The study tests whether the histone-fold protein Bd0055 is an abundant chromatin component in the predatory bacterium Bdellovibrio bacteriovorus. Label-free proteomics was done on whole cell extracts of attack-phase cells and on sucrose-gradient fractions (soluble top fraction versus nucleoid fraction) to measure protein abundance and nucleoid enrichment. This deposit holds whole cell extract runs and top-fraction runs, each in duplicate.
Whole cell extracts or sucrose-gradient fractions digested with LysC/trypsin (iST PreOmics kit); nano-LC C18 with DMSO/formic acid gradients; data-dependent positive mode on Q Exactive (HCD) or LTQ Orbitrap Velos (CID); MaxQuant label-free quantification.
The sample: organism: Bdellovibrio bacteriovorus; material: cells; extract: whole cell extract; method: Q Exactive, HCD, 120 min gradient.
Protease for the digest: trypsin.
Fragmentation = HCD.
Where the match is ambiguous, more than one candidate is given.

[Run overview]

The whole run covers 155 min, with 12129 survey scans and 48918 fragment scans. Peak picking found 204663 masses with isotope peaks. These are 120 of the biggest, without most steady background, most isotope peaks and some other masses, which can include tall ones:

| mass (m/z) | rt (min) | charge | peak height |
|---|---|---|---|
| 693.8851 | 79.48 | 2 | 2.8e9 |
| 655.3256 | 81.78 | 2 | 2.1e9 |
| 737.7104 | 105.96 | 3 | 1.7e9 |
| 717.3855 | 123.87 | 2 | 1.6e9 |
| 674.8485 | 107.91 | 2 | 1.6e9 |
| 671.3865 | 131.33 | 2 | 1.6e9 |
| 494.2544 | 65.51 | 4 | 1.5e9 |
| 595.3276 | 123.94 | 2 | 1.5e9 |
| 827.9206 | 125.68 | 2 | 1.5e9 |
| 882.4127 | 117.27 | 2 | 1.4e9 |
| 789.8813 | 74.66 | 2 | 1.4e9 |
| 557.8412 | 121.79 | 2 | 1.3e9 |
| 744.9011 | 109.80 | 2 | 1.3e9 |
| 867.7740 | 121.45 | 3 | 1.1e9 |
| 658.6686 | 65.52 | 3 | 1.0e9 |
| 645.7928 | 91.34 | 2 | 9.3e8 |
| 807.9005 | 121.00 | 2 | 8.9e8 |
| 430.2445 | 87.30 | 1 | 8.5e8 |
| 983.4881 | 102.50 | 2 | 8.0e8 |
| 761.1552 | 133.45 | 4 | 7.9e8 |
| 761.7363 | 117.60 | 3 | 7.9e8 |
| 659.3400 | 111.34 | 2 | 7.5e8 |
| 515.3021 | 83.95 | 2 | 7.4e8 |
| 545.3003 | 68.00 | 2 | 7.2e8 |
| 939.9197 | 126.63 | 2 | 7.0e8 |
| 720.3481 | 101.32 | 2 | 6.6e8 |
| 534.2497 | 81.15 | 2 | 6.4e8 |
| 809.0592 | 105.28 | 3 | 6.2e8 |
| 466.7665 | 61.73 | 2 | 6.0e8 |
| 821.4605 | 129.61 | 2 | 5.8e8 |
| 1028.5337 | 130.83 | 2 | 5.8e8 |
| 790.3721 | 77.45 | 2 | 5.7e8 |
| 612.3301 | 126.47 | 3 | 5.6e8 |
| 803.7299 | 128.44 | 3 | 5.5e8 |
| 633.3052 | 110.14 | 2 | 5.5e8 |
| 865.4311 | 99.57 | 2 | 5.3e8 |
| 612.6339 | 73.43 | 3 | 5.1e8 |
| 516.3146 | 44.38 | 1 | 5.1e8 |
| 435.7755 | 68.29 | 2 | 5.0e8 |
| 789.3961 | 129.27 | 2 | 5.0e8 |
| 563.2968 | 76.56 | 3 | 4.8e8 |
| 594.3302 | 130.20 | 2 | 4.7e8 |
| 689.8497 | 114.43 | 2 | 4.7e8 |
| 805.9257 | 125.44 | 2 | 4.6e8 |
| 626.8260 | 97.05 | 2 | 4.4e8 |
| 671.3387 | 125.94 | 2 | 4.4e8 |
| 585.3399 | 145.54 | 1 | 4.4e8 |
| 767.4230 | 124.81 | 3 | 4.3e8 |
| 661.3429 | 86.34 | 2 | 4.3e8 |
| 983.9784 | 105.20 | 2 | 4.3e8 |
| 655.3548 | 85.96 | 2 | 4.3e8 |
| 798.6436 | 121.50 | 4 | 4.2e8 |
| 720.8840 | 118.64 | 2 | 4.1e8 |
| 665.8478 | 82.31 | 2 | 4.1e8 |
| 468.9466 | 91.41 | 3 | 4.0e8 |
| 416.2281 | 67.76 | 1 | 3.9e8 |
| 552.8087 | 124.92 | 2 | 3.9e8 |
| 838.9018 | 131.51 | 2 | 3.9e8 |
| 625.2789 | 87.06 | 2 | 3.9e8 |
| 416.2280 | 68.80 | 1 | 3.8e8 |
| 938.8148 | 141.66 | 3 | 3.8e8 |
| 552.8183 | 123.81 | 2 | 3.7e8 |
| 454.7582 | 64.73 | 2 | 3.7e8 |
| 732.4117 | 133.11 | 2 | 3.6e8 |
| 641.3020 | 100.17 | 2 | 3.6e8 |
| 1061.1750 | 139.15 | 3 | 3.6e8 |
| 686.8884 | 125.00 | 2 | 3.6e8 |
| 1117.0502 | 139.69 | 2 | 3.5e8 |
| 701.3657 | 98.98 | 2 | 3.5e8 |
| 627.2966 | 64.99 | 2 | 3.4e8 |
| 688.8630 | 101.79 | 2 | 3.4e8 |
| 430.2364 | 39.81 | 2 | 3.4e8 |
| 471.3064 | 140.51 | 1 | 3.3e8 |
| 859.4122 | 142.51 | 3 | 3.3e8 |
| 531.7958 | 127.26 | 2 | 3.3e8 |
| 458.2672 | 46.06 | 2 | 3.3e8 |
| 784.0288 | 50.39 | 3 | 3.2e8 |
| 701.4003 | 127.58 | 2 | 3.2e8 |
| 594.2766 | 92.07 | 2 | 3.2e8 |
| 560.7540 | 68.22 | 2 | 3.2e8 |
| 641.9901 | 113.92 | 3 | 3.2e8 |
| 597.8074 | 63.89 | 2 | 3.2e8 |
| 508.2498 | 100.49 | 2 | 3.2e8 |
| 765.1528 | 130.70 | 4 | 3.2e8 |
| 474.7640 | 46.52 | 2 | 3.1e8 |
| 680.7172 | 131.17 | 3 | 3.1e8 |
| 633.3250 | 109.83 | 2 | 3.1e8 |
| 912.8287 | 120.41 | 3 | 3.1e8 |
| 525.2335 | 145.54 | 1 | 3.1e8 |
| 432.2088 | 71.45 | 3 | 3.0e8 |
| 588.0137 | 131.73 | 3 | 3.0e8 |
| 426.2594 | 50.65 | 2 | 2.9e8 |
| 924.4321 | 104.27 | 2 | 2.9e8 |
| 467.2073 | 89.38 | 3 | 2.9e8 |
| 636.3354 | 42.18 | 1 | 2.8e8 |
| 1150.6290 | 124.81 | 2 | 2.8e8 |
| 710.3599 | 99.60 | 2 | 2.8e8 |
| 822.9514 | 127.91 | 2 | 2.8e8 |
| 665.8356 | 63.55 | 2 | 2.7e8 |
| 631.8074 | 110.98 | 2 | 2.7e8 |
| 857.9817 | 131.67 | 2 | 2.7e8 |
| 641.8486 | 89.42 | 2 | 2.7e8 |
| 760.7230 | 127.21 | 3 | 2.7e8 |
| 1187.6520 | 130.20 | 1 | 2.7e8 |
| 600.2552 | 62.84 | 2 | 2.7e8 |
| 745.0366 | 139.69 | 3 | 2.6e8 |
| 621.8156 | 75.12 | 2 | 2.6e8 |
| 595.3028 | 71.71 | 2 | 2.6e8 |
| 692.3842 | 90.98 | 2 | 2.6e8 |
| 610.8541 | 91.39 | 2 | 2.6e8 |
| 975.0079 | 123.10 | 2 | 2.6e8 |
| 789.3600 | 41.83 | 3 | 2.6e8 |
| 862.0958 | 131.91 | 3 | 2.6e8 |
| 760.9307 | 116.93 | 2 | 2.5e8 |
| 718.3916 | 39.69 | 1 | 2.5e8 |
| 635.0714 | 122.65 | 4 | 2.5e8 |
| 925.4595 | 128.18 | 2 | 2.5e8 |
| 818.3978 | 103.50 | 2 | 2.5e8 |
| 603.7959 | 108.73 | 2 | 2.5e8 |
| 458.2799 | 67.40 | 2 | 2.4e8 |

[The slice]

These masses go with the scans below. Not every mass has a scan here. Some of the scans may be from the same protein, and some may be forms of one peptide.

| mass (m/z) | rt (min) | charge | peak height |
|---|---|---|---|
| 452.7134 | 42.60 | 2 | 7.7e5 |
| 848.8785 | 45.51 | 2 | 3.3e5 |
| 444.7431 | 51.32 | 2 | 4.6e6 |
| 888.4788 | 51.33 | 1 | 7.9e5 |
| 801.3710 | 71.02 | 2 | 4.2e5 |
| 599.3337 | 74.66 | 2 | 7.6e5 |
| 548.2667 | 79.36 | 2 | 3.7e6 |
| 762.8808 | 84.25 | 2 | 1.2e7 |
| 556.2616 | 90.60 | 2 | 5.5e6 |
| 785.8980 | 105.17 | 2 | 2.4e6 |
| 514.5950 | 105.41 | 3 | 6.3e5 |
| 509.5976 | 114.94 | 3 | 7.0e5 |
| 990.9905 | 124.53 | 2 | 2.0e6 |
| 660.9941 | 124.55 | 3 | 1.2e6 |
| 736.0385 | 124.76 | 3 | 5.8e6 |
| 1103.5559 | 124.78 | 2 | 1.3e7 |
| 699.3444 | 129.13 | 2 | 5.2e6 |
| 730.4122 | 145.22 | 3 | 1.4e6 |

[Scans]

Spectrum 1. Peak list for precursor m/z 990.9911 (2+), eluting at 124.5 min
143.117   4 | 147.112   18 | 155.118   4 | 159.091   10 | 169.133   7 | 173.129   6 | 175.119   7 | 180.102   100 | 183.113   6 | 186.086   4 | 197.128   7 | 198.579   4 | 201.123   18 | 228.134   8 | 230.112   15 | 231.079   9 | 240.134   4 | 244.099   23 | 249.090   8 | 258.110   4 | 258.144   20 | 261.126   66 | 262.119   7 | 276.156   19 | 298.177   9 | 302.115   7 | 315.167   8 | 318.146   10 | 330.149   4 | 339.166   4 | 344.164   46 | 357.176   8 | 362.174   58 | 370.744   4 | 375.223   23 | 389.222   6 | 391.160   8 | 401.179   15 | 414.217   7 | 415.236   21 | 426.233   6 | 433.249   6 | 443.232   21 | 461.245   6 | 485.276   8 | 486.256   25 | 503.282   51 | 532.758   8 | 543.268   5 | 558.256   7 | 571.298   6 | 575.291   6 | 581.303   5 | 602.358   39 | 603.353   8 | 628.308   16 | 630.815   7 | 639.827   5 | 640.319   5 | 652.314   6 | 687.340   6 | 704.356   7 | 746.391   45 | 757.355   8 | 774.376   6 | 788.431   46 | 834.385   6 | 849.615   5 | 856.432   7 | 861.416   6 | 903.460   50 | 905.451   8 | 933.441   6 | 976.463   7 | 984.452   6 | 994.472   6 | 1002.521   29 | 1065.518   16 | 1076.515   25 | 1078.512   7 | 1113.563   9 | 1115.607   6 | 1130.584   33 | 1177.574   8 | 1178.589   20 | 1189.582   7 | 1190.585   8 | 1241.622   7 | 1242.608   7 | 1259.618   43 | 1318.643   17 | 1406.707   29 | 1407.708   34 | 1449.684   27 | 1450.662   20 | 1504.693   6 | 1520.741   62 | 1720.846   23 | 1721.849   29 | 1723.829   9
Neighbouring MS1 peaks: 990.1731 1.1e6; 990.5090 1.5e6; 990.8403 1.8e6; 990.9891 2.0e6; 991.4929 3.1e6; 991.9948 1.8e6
Best match: LM[Oxidation]TVNFEQVDWVQVEK, 99%
Peak labels: 147.112: y1 | 159.091: imm. W | 173.129: internal TV-CO | 183.113: internal TV-H2O | 197.128: b2-CH4SO | 201.123: internal TV | 228.134: internal QV | 230.112: internal EQ-CO | 231.079: internal M[Oxidation]T-H2O | 249.090: internal M[Oxidation]T | 258.110: internal EQ | 258.144: y2-H2O | 261.126: b2 | 262.119: internal NF | 276.156: y2 | 298.177: b3-CH4SO | 302.115: internal DW | 315.167: internal TVN | 339.166: internal EQV-H2O | 344.164: b3-H2O | 357.176: internal EQV | 362.174: b3 | 375.223: y3 | 391.160: internal NFE | 401.179: internal VDW | 414.217: internal WVQ | 433.249: a4 | 443.232: b4-H2O | 461.245: b4 | 485.276: y4-H2O | 486.256: y4-NH3 | 503.282: y4 | 558.256: b5-NH3 | 575.291: b5 | 602.358: y5 | 704.356: b6-H2O | 788.431: y6 | 834.385: b7-NH3 | 903.460: y7 | 1002.521: y8 | 1078.512: b9 | 1113.563: y9-NH3 | 1130.584: y9 | 1241.622: y10-H2O | 1242.608: y10-NH3 | 1259.618: y10 | 1406.707: y11 | 1407.708: y11 13C | 1520.741: y12 | 1720.846: y14 | 1721.849: y14 13C

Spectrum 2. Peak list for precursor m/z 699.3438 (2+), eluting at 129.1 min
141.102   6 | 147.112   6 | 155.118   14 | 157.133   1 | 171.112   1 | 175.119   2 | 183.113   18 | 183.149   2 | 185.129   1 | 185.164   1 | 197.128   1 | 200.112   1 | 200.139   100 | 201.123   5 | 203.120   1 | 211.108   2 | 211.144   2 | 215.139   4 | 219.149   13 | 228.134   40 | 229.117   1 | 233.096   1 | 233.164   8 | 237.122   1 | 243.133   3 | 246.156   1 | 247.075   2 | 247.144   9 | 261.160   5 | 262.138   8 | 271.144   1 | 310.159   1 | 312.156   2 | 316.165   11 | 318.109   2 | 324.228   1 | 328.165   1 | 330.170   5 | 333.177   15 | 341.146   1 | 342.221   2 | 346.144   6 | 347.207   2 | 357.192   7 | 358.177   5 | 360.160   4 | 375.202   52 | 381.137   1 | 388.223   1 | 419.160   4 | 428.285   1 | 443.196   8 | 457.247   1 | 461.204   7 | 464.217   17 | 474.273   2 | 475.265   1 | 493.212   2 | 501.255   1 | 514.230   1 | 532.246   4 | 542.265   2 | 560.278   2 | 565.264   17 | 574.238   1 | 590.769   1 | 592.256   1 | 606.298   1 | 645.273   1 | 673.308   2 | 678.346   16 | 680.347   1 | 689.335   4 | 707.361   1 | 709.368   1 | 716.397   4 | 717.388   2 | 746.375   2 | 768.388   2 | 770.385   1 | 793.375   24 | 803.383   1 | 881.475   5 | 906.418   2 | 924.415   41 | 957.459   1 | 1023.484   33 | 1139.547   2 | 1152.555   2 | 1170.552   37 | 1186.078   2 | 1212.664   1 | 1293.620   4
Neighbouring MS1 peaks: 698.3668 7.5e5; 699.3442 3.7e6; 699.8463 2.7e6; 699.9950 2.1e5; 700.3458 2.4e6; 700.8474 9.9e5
Best match: NLFVMDLTMADK, 99%
Peak labels: 147.112: y1 | 197.128: internal LT-H2O | 200.139: a2 | 201.123: internal DL-CO | 211.108: b2-NH3 | 215.139: internal LT | 219.149: internal FV-CO | 228.134: b2 | 229.117: internal DL | 233.096: internal TM | 233.164: internal LF-CO | 247.075: internal MD | 247.144: internal FV | 261.160: internal LF | 262.138: y2 | 318.109: internal MAD | 333.177: y3 | 346.144: internal VMD | 347.207: a3 | 357.192: b3-H2O | 358.177: b3-NH3 | 360.160: internal MDL | 375.202: b3 | 419.160: internal TMAD | 457.247: b4-NH3 | 461.204: internal MDLT | 464.217: y4 | 474.273: b4 | 493.212: internal FVMD | 565.264: y5 | 678.346: y6 | 793.375: y7 | 924.415: y8 | 1023.484: y9 | 1170.552: y10

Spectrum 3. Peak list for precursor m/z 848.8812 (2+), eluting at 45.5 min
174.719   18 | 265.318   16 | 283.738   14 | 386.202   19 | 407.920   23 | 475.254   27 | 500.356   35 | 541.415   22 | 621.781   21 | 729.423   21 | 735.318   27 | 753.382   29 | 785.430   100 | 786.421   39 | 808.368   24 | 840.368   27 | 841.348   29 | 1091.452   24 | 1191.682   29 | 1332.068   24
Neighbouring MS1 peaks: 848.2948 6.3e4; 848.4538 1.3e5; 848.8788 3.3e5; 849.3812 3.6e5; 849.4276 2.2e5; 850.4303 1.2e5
Best match: KSEAEESQAMMAEQK, 60%
Peak labels: 386.202: y3-H2O | 475.254: y4 | 808.368: y7 | 840.368: parent-NH3++ | 1091.452: b10

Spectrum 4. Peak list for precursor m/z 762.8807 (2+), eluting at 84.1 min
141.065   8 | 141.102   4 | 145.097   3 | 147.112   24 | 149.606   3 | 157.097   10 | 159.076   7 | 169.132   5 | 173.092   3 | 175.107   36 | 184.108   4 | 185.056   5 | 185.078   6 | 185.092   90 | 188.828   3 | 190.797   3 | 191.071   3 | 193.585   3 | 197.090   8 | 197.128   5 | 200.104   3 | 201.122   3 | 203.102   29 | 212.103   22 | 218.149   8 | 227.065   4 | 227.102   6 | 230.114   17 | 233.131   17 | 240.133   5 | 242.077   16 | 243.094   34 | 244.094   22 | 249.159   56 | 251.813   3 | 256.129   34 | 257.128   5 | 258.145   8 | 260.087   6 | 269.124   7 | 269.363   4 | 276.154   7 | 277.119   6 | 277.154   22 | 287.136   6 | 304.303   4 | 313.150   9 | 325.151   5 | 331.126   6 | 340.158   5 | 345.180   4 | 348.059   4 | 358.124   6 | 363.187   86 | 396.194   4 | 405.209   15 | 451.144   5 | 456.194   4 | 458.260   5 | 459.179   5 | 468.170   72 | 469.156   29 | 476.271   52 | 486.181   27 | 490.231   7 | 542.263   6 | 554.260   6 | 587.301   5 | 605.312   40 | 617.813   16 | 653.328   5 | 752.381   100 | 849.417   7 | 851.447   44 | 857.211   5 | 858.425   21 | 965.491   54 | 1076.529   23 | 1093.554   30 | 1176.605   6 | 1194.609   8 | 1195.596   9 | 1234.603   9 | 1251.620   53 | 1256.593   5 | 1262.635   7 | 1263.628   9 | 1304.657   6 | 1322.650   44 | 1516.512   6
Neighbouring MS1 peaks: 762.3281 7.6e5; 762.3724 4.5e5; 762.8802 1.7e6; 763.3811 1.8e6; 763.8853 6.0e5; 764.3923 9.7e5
Best match: TTAGTQNVFEISEK, 99%
Peak labels: 141.065: internal GT-H2O | 145.097: internal TA-CO | 147.112: y1 | 159.076: internal GT | 173.092: internal TA | 175.107: a2 | 185.092: b2-H2O | 201.122: internal IS | 203.102: b2 | 212.103: internal TQ-H2O | 230.114: internal TQ | 256.129: b3-H2O | 258.145: y2-H2O | 269.124: internal GTQ-H2O | 276.154: y2 | 277.119: internal FE | 287.136: internal GTQ | 313.150: b4-H2O | 345.180: y3-H2O | 363.187: y3 | 458.260: y4-H2O | 476.271: y4 | 490.231: internal NVFE | 587.301: y5-H2O | 605.312: y5 | 752.381: y6 | 851.447: y7 | 965.491: y8 | 1076.529: y9-NH3 | 1093.554: y9 | 1234.603: y11-NH3 | 1251.620: y11 | 1322.650: y12

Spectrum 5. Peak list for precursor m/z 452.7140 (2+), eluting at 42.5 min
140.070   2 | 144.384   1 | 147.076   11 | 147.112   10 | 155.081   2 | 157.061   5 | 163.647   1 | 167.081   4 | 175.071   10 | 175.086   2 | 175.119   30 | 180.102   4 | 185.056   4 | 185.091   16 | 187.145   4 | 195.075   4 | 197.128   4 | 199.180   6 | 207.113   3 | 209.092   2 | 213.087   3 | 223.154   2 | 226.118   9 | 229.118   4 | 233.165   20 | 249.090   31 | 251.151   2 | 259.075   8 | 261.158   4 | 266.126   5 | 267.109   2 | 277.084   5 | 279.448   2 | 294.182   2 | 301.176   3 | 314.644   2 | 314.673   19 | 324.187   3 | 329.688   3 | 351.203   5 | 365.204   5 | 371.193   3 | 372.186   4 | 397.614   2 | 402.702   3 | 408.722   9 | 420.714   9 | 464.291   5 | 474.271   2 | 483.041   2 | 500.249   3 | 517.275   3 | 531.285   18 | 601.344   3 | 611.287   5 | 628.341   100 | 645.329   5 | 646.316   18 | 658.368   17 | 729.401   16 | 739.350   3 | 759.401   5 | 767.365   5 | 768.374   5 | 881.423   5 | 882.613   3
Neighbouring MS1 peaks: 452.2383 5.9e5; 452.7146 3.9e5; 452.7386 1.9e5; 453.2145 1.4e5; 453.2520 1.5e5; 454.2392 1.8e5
Best match: M[Oxidation]EPGALDR, 95%
Peak labels: 155.081: internal PG | 175.119: y1 | 213.087: b2-CH4SO | 226.118: internal PGA | 229.118: internal LD | 249.090: a2 | 259.075: b2-H2O | 277.084: b2 | 314.673: y6++ | 420.714: parent-CH4SO++ | 474.271: y4 | 531.285: y5 | 628.341: y6

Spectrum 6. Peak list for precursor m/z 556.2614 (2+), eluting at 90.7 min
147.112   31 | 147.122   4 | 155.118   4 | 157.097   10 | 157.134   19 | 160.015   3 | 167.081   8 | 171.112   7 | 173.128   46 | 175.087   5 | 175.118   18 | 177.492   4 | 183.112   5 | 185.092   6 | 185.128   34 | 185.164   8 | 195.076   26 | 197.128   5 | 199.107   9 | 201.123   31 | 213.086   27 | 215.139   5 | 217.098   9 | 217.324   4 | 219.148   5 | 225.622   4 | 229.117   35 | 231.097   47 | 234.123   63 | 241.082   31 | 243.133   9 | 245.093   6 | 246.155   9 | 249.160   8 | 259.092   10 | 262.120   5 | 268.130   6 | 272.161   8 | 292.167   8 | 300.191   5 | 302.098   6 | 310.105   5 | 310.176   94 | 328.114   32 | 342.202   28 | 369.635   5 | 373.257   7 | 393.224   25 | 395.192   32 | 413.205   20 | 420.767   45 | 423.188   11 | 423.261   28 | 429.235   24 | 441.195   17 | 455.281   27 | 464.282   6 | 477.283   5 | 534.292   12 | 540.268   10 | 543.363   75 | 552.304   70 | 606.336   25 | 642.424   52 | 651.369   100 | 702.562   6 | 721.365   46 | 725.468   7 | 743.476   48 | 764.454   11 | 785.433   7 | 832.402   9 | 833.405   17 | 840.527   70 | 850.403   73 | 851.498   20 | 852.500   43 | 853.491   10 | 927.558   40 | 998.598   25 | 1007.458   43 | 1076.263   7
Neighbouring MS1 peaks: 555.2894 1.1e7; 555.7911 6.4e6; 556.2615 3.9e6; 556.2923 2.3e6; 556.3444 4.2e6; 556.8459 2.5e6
Best match: NFEDNVFAR, 99%
Peak labels: 175.118: y1 | 234.123: a2 | 245.093: b2-NH3 | 246.155: y2 | 262.120: b2 | 393.224: y3 | 606.336: y5 | 721.365: y6 | 832.402: y7-H2O | 850.403: y7
Probable second peptide in the scan: LASPTVGLVVR, charge 2, m/z 556.35; its peaks: 185.128: b2 | 272.161: b3 | 373.257: y3 | 543.363: y5 | 642.424: y6 | 743.476: y7 | 840.527: y8 | 927.558: y9 | 998.598: y10

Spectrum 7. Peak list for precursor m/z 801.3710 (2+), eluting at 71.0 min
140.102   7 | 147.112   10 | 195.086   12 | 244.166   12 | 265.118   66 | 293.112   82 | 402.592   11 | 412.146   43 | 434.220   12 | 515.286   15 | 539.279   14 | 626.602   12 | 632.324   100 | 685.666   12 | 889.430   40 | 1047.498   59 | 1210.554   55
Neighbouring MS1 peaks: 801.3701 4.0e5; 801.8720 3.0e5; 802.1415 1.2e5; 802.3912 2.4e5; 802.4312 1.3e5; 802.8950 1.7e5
Best match: EYVYGTAADPTSAEK, 99%
Peak labels: 147.112: y1 | 265.118: a2 | 293.112: b2 | 434.220: y4 | 632.324: y6 | 889.430: y9 | 1047.498: y11 | 1210.554: y12

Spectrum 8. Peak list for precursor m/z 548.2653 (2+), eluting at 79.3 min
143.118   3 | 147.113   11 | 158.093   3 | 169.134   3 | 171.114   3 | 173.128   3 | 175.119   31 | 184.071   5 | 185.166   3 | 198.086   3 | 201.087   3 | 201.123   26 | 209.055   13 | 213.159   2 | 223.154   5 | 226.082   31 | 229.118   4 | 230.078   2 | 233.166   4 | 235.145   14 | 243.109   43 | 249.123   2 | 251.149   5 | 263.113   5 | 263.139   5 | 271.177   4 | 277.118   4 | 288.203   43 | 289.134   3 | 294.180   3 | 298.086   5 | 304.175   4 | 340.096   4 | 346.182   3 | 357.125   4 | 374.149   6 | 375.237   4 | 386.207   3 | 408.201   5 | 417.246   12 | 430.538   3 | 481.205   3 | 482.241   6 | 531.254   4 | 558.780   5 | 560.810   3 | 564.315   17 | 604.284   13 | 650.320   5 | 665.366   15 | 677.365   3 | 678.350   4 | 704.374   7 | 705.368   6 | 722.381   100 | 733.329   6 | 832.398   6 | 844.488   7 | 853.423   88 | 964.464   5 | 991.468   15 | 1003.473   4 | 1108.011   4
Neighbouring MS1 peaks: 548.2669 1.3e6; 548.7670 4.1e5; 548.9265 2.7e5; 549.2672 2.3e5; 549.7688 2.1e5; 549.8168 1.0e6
Best match: NQMGTFEIR, 99%
Peak labels: 158.093: y1-NH3 | 175.119: y1 | 226.082: b2-NH3 | 243.109: b2 | 249.123: internal TF | 271.177: y2-NH3 | 277.118: internal FE | 288.203: y2 | 357.125: b3-NH3 | 374.149: b3 | 417.246: y3 | 482.241: y8-H2O++ | 564.315: y4 | 665.366: y5 | 704.374: y6-H2O | 722.381: y6 | 853.423: y7 | 964.464: y8-NH3

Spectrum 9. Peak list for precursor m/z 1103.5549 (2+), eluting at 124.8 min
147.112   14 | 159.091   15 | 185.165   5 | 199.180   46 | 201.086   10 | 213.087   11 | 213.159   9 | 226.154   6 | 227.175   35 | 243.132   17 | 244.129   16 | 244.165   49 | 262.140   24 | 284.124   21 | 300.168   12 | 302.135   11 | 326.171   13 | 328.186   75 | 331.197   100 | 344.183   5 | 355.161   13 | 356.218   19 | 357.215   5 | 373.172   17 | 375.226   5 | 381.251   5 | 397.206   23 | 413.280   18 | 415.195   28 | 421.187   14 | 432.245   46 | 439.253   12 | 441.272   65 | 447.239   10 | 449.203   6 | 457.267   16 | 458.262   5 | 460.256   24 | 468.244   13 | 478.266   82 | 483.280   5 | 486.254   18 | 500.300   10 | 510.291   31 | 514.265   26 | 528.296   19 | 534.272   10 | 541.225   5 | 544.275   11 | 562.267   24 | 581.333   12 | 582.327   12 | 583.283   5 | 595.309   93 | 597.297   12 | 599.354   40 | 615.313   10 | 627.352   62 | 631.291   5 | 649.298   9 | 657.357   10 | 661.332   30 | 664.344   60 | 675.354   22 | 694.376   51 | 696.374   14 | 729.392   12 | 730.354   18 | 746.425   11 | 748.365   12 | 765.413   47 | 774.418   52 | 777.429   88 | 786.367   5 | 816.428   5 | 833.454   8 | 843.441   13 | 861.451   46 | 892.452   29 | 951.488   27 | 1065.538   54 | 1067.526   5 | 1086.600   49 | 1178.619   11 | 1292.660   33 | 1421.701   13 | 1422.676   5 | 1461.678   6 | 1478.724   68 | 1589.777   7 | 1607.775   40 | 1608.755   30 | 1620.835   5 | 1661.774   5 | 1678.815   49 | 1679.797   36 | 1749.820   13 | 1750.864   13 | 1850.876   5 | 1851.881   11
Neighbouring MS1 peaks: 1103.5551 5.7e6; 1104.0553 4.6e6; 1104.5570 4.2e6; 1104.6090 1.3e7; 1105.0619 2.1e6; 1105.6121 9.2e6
Best match: IIETAAEGENINWAVYGLDK, 99%
Peak labels: 147.112: y1 | 159.091: imm. W | 199.180: a2 | 227.175: b2 | 244.129: y2-H2O | 262.140: y2 | 284.124: internal ETA-H2O | 302.135: internal ETA | 326.171: internal IET-H2O | 344.183: internal IET | 356.218: b3 | 357.215: y3-H2O | 373.172: internal ETAA | 375.226: y3 | 432.245: y4 | 439.253: b4-H2O | 449.203: internal YGLD | 457.267: b4 | 510.291: b5-H2O | 528.296: b5 | 581.333: b6-H2O | 595.309: y5 | 694.376: y6 | 765.413: y7 | 951.488: y8 | 1065.538: y9 | 1178.619: y10 | 1292.660: y11 | 1421.701: y12 | 1461.678: y13-NH3 | 1478.724: y13 | 1589.777: y14-H2O | 1607.775: y14 | 1661.774: y15-NH3 | 1678.815: y15 | 1749.820: y16 | 1850.876: y17

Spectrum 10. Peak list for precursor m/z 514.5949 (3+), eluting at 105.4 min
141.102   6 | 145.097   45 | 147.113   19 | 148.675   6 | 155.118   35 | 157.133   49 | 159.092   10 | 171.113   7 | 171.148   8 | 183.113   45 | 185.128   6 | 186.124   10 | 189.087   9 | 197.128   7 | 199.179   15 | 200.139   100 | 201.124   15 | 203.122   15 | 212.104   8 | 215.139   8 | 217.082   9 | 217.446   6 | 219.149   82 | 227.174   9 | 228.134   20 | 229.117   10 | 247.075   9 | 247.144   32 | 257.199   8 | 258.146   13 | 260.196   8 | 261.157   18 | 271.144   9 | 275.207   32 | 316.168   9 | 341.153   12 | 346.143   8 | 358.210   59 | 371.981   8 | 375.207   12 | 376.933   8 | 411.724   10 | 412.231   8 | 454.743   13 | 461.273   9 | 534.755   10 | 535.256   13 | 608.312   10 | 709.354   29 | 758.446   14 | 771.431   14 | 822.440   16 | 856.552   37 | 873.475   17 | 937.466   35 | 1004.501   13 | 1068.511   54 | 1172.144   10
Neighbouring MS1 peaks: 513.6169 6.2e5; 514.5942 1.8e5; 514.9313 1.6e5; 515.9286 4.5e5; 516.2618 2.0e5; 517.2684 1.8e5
Compared with scan 2, the neutral mass is about 144.09 Da heavier. Shared peaks include scan 2's b2, b3 and y1. Shifted by that mass: scan 2's y4 to 608.312 (y5 here), y5 to 709.354 (y6 here), y6 to 822.440 (y7 here), y7 to 937.466 (y8 here), y8 to 1068.511 (y9 here).
Best match: NLFVMDLTM[Oxidation]ADKK, 99%
Peak labels: 147.113: y1 | 200.139: a2 | 228.134: b2 | 257.199: y2-H2O | 275.207: y2 | 346.143: internal VMD | 375.207: b3 | 411.724: y7++ | 461.273: y4 | 534.755: y9++ | 535.256: y9++ 13C | 608.312: y5 | 709.354: y6 | 758.446: y7-CH4SO | 822.440: y7 | 937.466: y8 | 1068.511: y9

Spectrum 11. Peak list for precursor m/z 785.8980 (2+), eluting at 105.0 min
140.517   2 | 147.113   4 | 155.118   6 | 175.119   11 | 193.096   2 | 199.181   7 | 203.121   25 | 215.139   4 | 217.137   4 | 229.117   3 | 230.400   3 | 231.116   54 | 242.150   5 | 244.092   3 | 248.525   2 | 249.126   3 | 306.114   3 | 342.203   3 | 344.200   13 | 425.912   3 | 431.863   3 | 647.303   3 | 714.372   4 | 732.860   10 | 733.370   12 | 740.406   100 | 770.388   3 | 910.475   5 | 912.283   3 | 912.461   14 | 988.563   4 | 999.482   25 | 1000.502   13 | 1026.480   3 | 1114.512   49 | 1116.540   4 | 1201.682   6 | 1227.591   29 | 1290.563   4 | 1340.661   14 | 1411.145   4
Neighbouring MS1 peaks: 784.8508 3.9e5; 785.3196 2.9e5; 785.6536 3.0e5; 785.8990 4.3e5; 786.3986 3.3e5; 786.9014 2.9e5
Best match: VMILDSGDPNGPLSR, 99%
Peak labels: 175.119: y1 | 203.121: a2 | 229.117: internal LD | 231.116: b2 | 342.203: internal ILD | 344.200: b3 | 740.406: y7 | 912.461: y9 | 999.482: y10 | 1114.512: y11 | 1227.591: y12

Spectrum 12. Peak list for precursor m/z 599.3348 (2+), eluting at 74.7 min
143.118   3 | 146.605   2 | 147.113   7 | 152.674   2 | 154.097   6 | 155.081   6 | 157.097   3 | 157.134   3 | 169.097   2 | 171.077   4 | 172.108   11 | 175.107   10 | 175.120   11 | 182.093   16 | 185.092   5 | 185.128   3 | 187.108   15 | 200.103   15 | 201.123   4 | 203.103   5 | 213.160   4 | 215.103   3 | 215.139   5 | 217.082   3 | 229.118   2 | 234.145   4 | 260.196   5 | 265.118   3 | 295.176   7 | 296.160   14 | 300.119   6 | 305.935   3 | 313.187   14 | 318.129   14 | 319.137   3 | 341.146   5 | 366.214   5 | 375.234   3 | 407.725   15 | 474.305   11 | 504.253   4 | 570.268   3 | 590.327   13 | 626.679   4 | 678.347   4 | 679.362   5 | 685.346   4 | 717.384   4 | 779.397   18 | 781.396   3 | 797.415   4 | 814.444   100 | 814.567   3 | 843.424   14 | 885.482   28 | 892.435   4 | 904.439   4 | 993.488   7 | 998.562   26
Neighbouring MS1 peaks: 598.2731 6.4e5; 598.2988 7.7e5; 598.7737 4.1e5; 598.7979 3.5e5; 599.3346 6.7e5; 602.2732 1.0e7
Best match: QALAPNEVSLR, 99%
Peak labels: 157.134: internal AL-CO | 169.097: internal AP | 172.108: a2 | 175.120: y1 | 182.093: b2-H2O | 185.128: internal AL | 187.108: internal VS | 200.103: b2 | 201.123: internal SL | 229.118: internal EV | 295.176: b3-H2O | 296.160: b3-NH3 | 313.187: b3 | 341.146: internal PNE | 366.214: b4-H2O | 375.234: y3 | 407.725: y7++ | 474.305: y4 | 590.327: parent-H2O++ | 717.384: y6 | 797.415: y7-NH3 | 814.444: y7 | 885.482: y8 | 998.562: y9

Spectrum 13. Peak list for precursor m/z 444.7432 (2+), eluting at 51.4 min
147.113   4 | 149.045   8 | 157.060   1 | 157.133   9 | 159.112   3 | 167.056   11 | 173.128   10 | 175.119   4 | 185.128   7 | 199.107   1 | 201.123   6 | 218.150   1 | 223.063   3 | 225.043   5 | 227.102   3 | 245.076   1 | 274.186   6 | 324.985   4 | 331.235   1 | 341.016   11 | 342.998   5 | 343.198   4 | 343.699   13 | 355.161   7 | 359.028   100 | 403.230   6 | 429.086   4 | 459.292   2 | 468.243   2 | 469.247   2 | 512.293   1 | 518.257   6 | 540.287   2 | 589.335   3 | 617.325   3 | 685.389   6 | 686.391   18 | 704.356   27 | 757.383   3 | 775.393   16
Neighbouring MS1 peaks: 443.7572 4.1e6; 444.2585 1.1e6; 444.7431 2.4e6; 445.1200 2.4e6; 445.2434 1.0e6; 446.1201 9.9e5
Best match: IASVDEVR, 99%
Peak labels: 157.133: a2 | 175.119: y1 | 185.128: b2 | 274.186: y2 | 403.230: y3 | 468.243: b5-H2O | 518.257: y4 | 617.325: y5 | 704.356: y6 | 757.383: y7-H2O | 775.393: y7

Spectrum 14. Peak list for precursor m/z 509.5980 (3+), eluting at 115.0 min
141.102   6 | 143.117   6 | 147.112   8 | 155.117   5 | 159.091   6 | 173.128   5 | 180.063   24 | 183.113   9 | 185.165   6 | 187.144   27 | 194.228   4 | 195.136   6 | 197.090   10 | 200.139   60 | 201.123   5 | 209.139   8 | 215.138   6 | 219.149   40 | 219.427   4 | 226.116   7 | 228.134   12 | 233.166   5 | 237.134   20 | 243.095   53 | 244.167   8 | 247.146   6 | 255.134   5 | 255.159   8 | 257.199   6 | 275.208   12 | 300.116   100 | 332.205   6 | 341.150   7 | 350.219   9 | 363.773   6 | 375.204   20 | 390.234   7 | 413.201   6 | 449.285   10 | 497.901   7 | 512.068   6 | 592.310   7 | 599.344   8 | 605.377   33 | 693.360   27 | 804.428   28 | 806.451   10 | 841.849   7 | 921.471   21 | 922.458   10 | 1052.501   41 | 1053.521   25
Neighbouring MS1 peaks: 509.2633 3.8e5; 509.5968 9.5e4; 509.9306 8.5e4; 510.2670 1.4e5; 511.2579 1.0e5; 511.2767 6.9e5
Best match: NLFVMDLTMADKK with an M+1 precursor, 99%
Peak labels: 147.112: y1 | 200.139: a2 | 228.134: b2 | 257.199: y2-H2O | 275.208: y2 | 375.204: b3 | 390.234: y3 | 592.310: y5 | 693.360: y6 | 806.451: y7 | 921.471: y8 | 1052.501: y9

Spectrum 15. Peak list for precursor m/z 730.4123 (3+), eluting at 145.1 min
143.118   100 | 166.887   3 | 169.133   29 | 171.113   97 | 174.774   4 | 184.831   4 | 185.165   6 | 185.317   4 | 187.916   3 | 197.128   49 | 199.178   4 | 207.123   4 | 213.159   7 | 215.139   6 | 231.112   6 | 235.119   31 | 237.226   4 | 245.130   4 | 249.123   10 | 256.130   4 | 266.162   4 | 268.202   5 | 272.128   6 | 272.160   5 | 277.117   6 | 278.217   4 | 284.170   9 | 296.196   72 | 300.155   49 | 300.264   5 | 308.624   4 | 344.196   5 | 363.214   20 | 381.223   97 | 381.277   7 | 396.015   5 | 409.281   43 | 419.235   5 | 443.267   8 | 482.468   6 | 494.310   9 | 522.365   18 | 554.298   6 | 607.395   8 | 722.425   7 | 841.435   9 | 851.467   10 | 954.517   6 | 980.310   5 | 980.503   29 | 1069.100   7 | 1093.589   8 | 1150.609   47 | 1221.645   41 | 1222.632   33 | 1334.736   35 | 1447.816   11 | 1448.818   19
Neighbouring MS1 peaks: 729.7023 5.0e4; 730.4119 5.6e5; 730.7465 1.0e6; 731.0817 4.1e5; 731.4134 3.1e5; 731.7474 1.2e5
Best match: GLEFPVVILAGLEEDLLPHK, 99%
Peak labels: 143.118: a2 | 169.133: internal PV-CO | 171.113: b2 | 185.165: internal VI-CO | 197.128: internal PV | 207.123: internal PH-CO | 213.159: internal VI | 235.119: internal PH | 245.130: internal FP | 249.123: internal EF-CO | 266.162: y2-H2O | 272.160: a3 | 277.117: internal EF | 284.170: y2 | 296.196: internal PVV | 300.155: b3 | 344.196: internal FPV | 363.214: y3-H2O | 381.223: y3 | 409.281: internal PVVI | 443.267: internal FPVV | 494.310: y4 | 522.365: internal PVVIL | 607.395: y5 | 722.425: y6 | 851.467: y7 | 980.503: y8 | 1093.589: y9 | 1150.609: y10 | 1221.645: y11 | 1334.736: y12 | 1447.816: y13

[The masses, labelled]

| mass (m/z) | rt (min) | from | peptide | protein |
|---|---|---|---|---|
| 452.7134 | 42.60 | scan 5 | M[Oxidation]EPGALDR | DUF4340 domain-containing protein (Q6MP40) |
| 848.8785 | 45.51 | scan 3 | KSEAEESQAMMAEQK (uncertain) | DUF4340 domain-containing protein (Q6MP40), if the peptide is right |
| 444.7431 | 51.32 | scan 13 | IASVDEVR | DUF4340 domain-containing protein (Q6MP40) |
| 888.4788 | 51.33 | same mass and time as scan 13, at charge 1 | IASVDEVR | DUF4340 domain-containing protein (Q6MP40) |
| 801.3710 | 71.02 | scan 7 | EYVYGTAADPTSAEK | DNA 3'-5' helicase (A0A1Z3N9X7) |
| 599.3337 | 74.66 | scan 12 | QALAPNEVSLR | DNA 3'-5' helicase (A0A1Z3N9X7) |
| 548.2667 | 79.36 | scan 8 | NQMGTFEIR | DUF4340 domain-containing protein (Q6MP40) |
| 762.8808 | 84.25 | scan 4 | TTAGTQNVFEISEK | DUF4340 domain-containing protein (Q6MP40) |
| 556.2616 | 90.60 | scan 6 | NFEDNVFAR | DUF4340 domain-containing protein (Q6MP40) |
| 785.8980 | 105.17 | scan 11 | VMILDSGDPNGPLSR | lptE |
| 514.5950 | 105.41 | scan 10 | NLFVMDLTM[Oxidation]ADKK | DUF4340 domain-containing protein (Q6MP40) |
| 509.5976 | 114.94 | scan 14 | NLFVMDLTMADKK with an M+1 precursor | DUF4340 domain-containing protein (Q6MP40) |
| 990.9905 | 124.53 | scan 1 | LM[Oxidation]TVNFEQVDWVQVEK | DUF4340 domain-containing protein (Q6MP40) |
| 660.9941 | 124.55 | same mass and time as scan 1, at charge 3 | LM[Oxidation]TVNFEQVDWVQVEK | DUF4340 domain-containing protein (Q6MP40) |
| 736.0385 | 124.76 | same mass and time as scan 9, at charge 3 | IIETAAEGENINWAVYGLDK | DUF4340 domain-containing protein (Q6MP40) |
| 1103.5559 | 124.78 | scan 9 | IIETAAEGENINWAVYGLDK | DUF4340 domain-containing protein (Q6MP40) |
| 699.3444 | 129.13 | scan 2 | NLFVMDLTMADK | DUF4340 domain-containing protein (Q6MP40) |
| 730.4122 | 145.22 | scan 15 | GLEFPVVILAGLEEDLLPHK | DNA 3'-5' helicase (A0A1Z3N9X7) |

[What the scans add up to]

- Scans 1, 2, 4, 5, 6, 8, 9, 10, 13 and 14: 9 peptides of DUF4340 domain-containing protein (Bd1026, Q6MP40). These scans cover residues 40-55, 96-115, 124-137, 139-147, 182-189, 192-200, 246-258 and 284-291 of its 327 residues. Scan 3 may belong here too.
- Scans 7, 12 and 15: 3 peptides of DNA 3'-5' helicase (B9G79_12210, A0A1Z3N9X7). These scans cover residues 394-404, 491-505 and 563-582 of its 672 residues.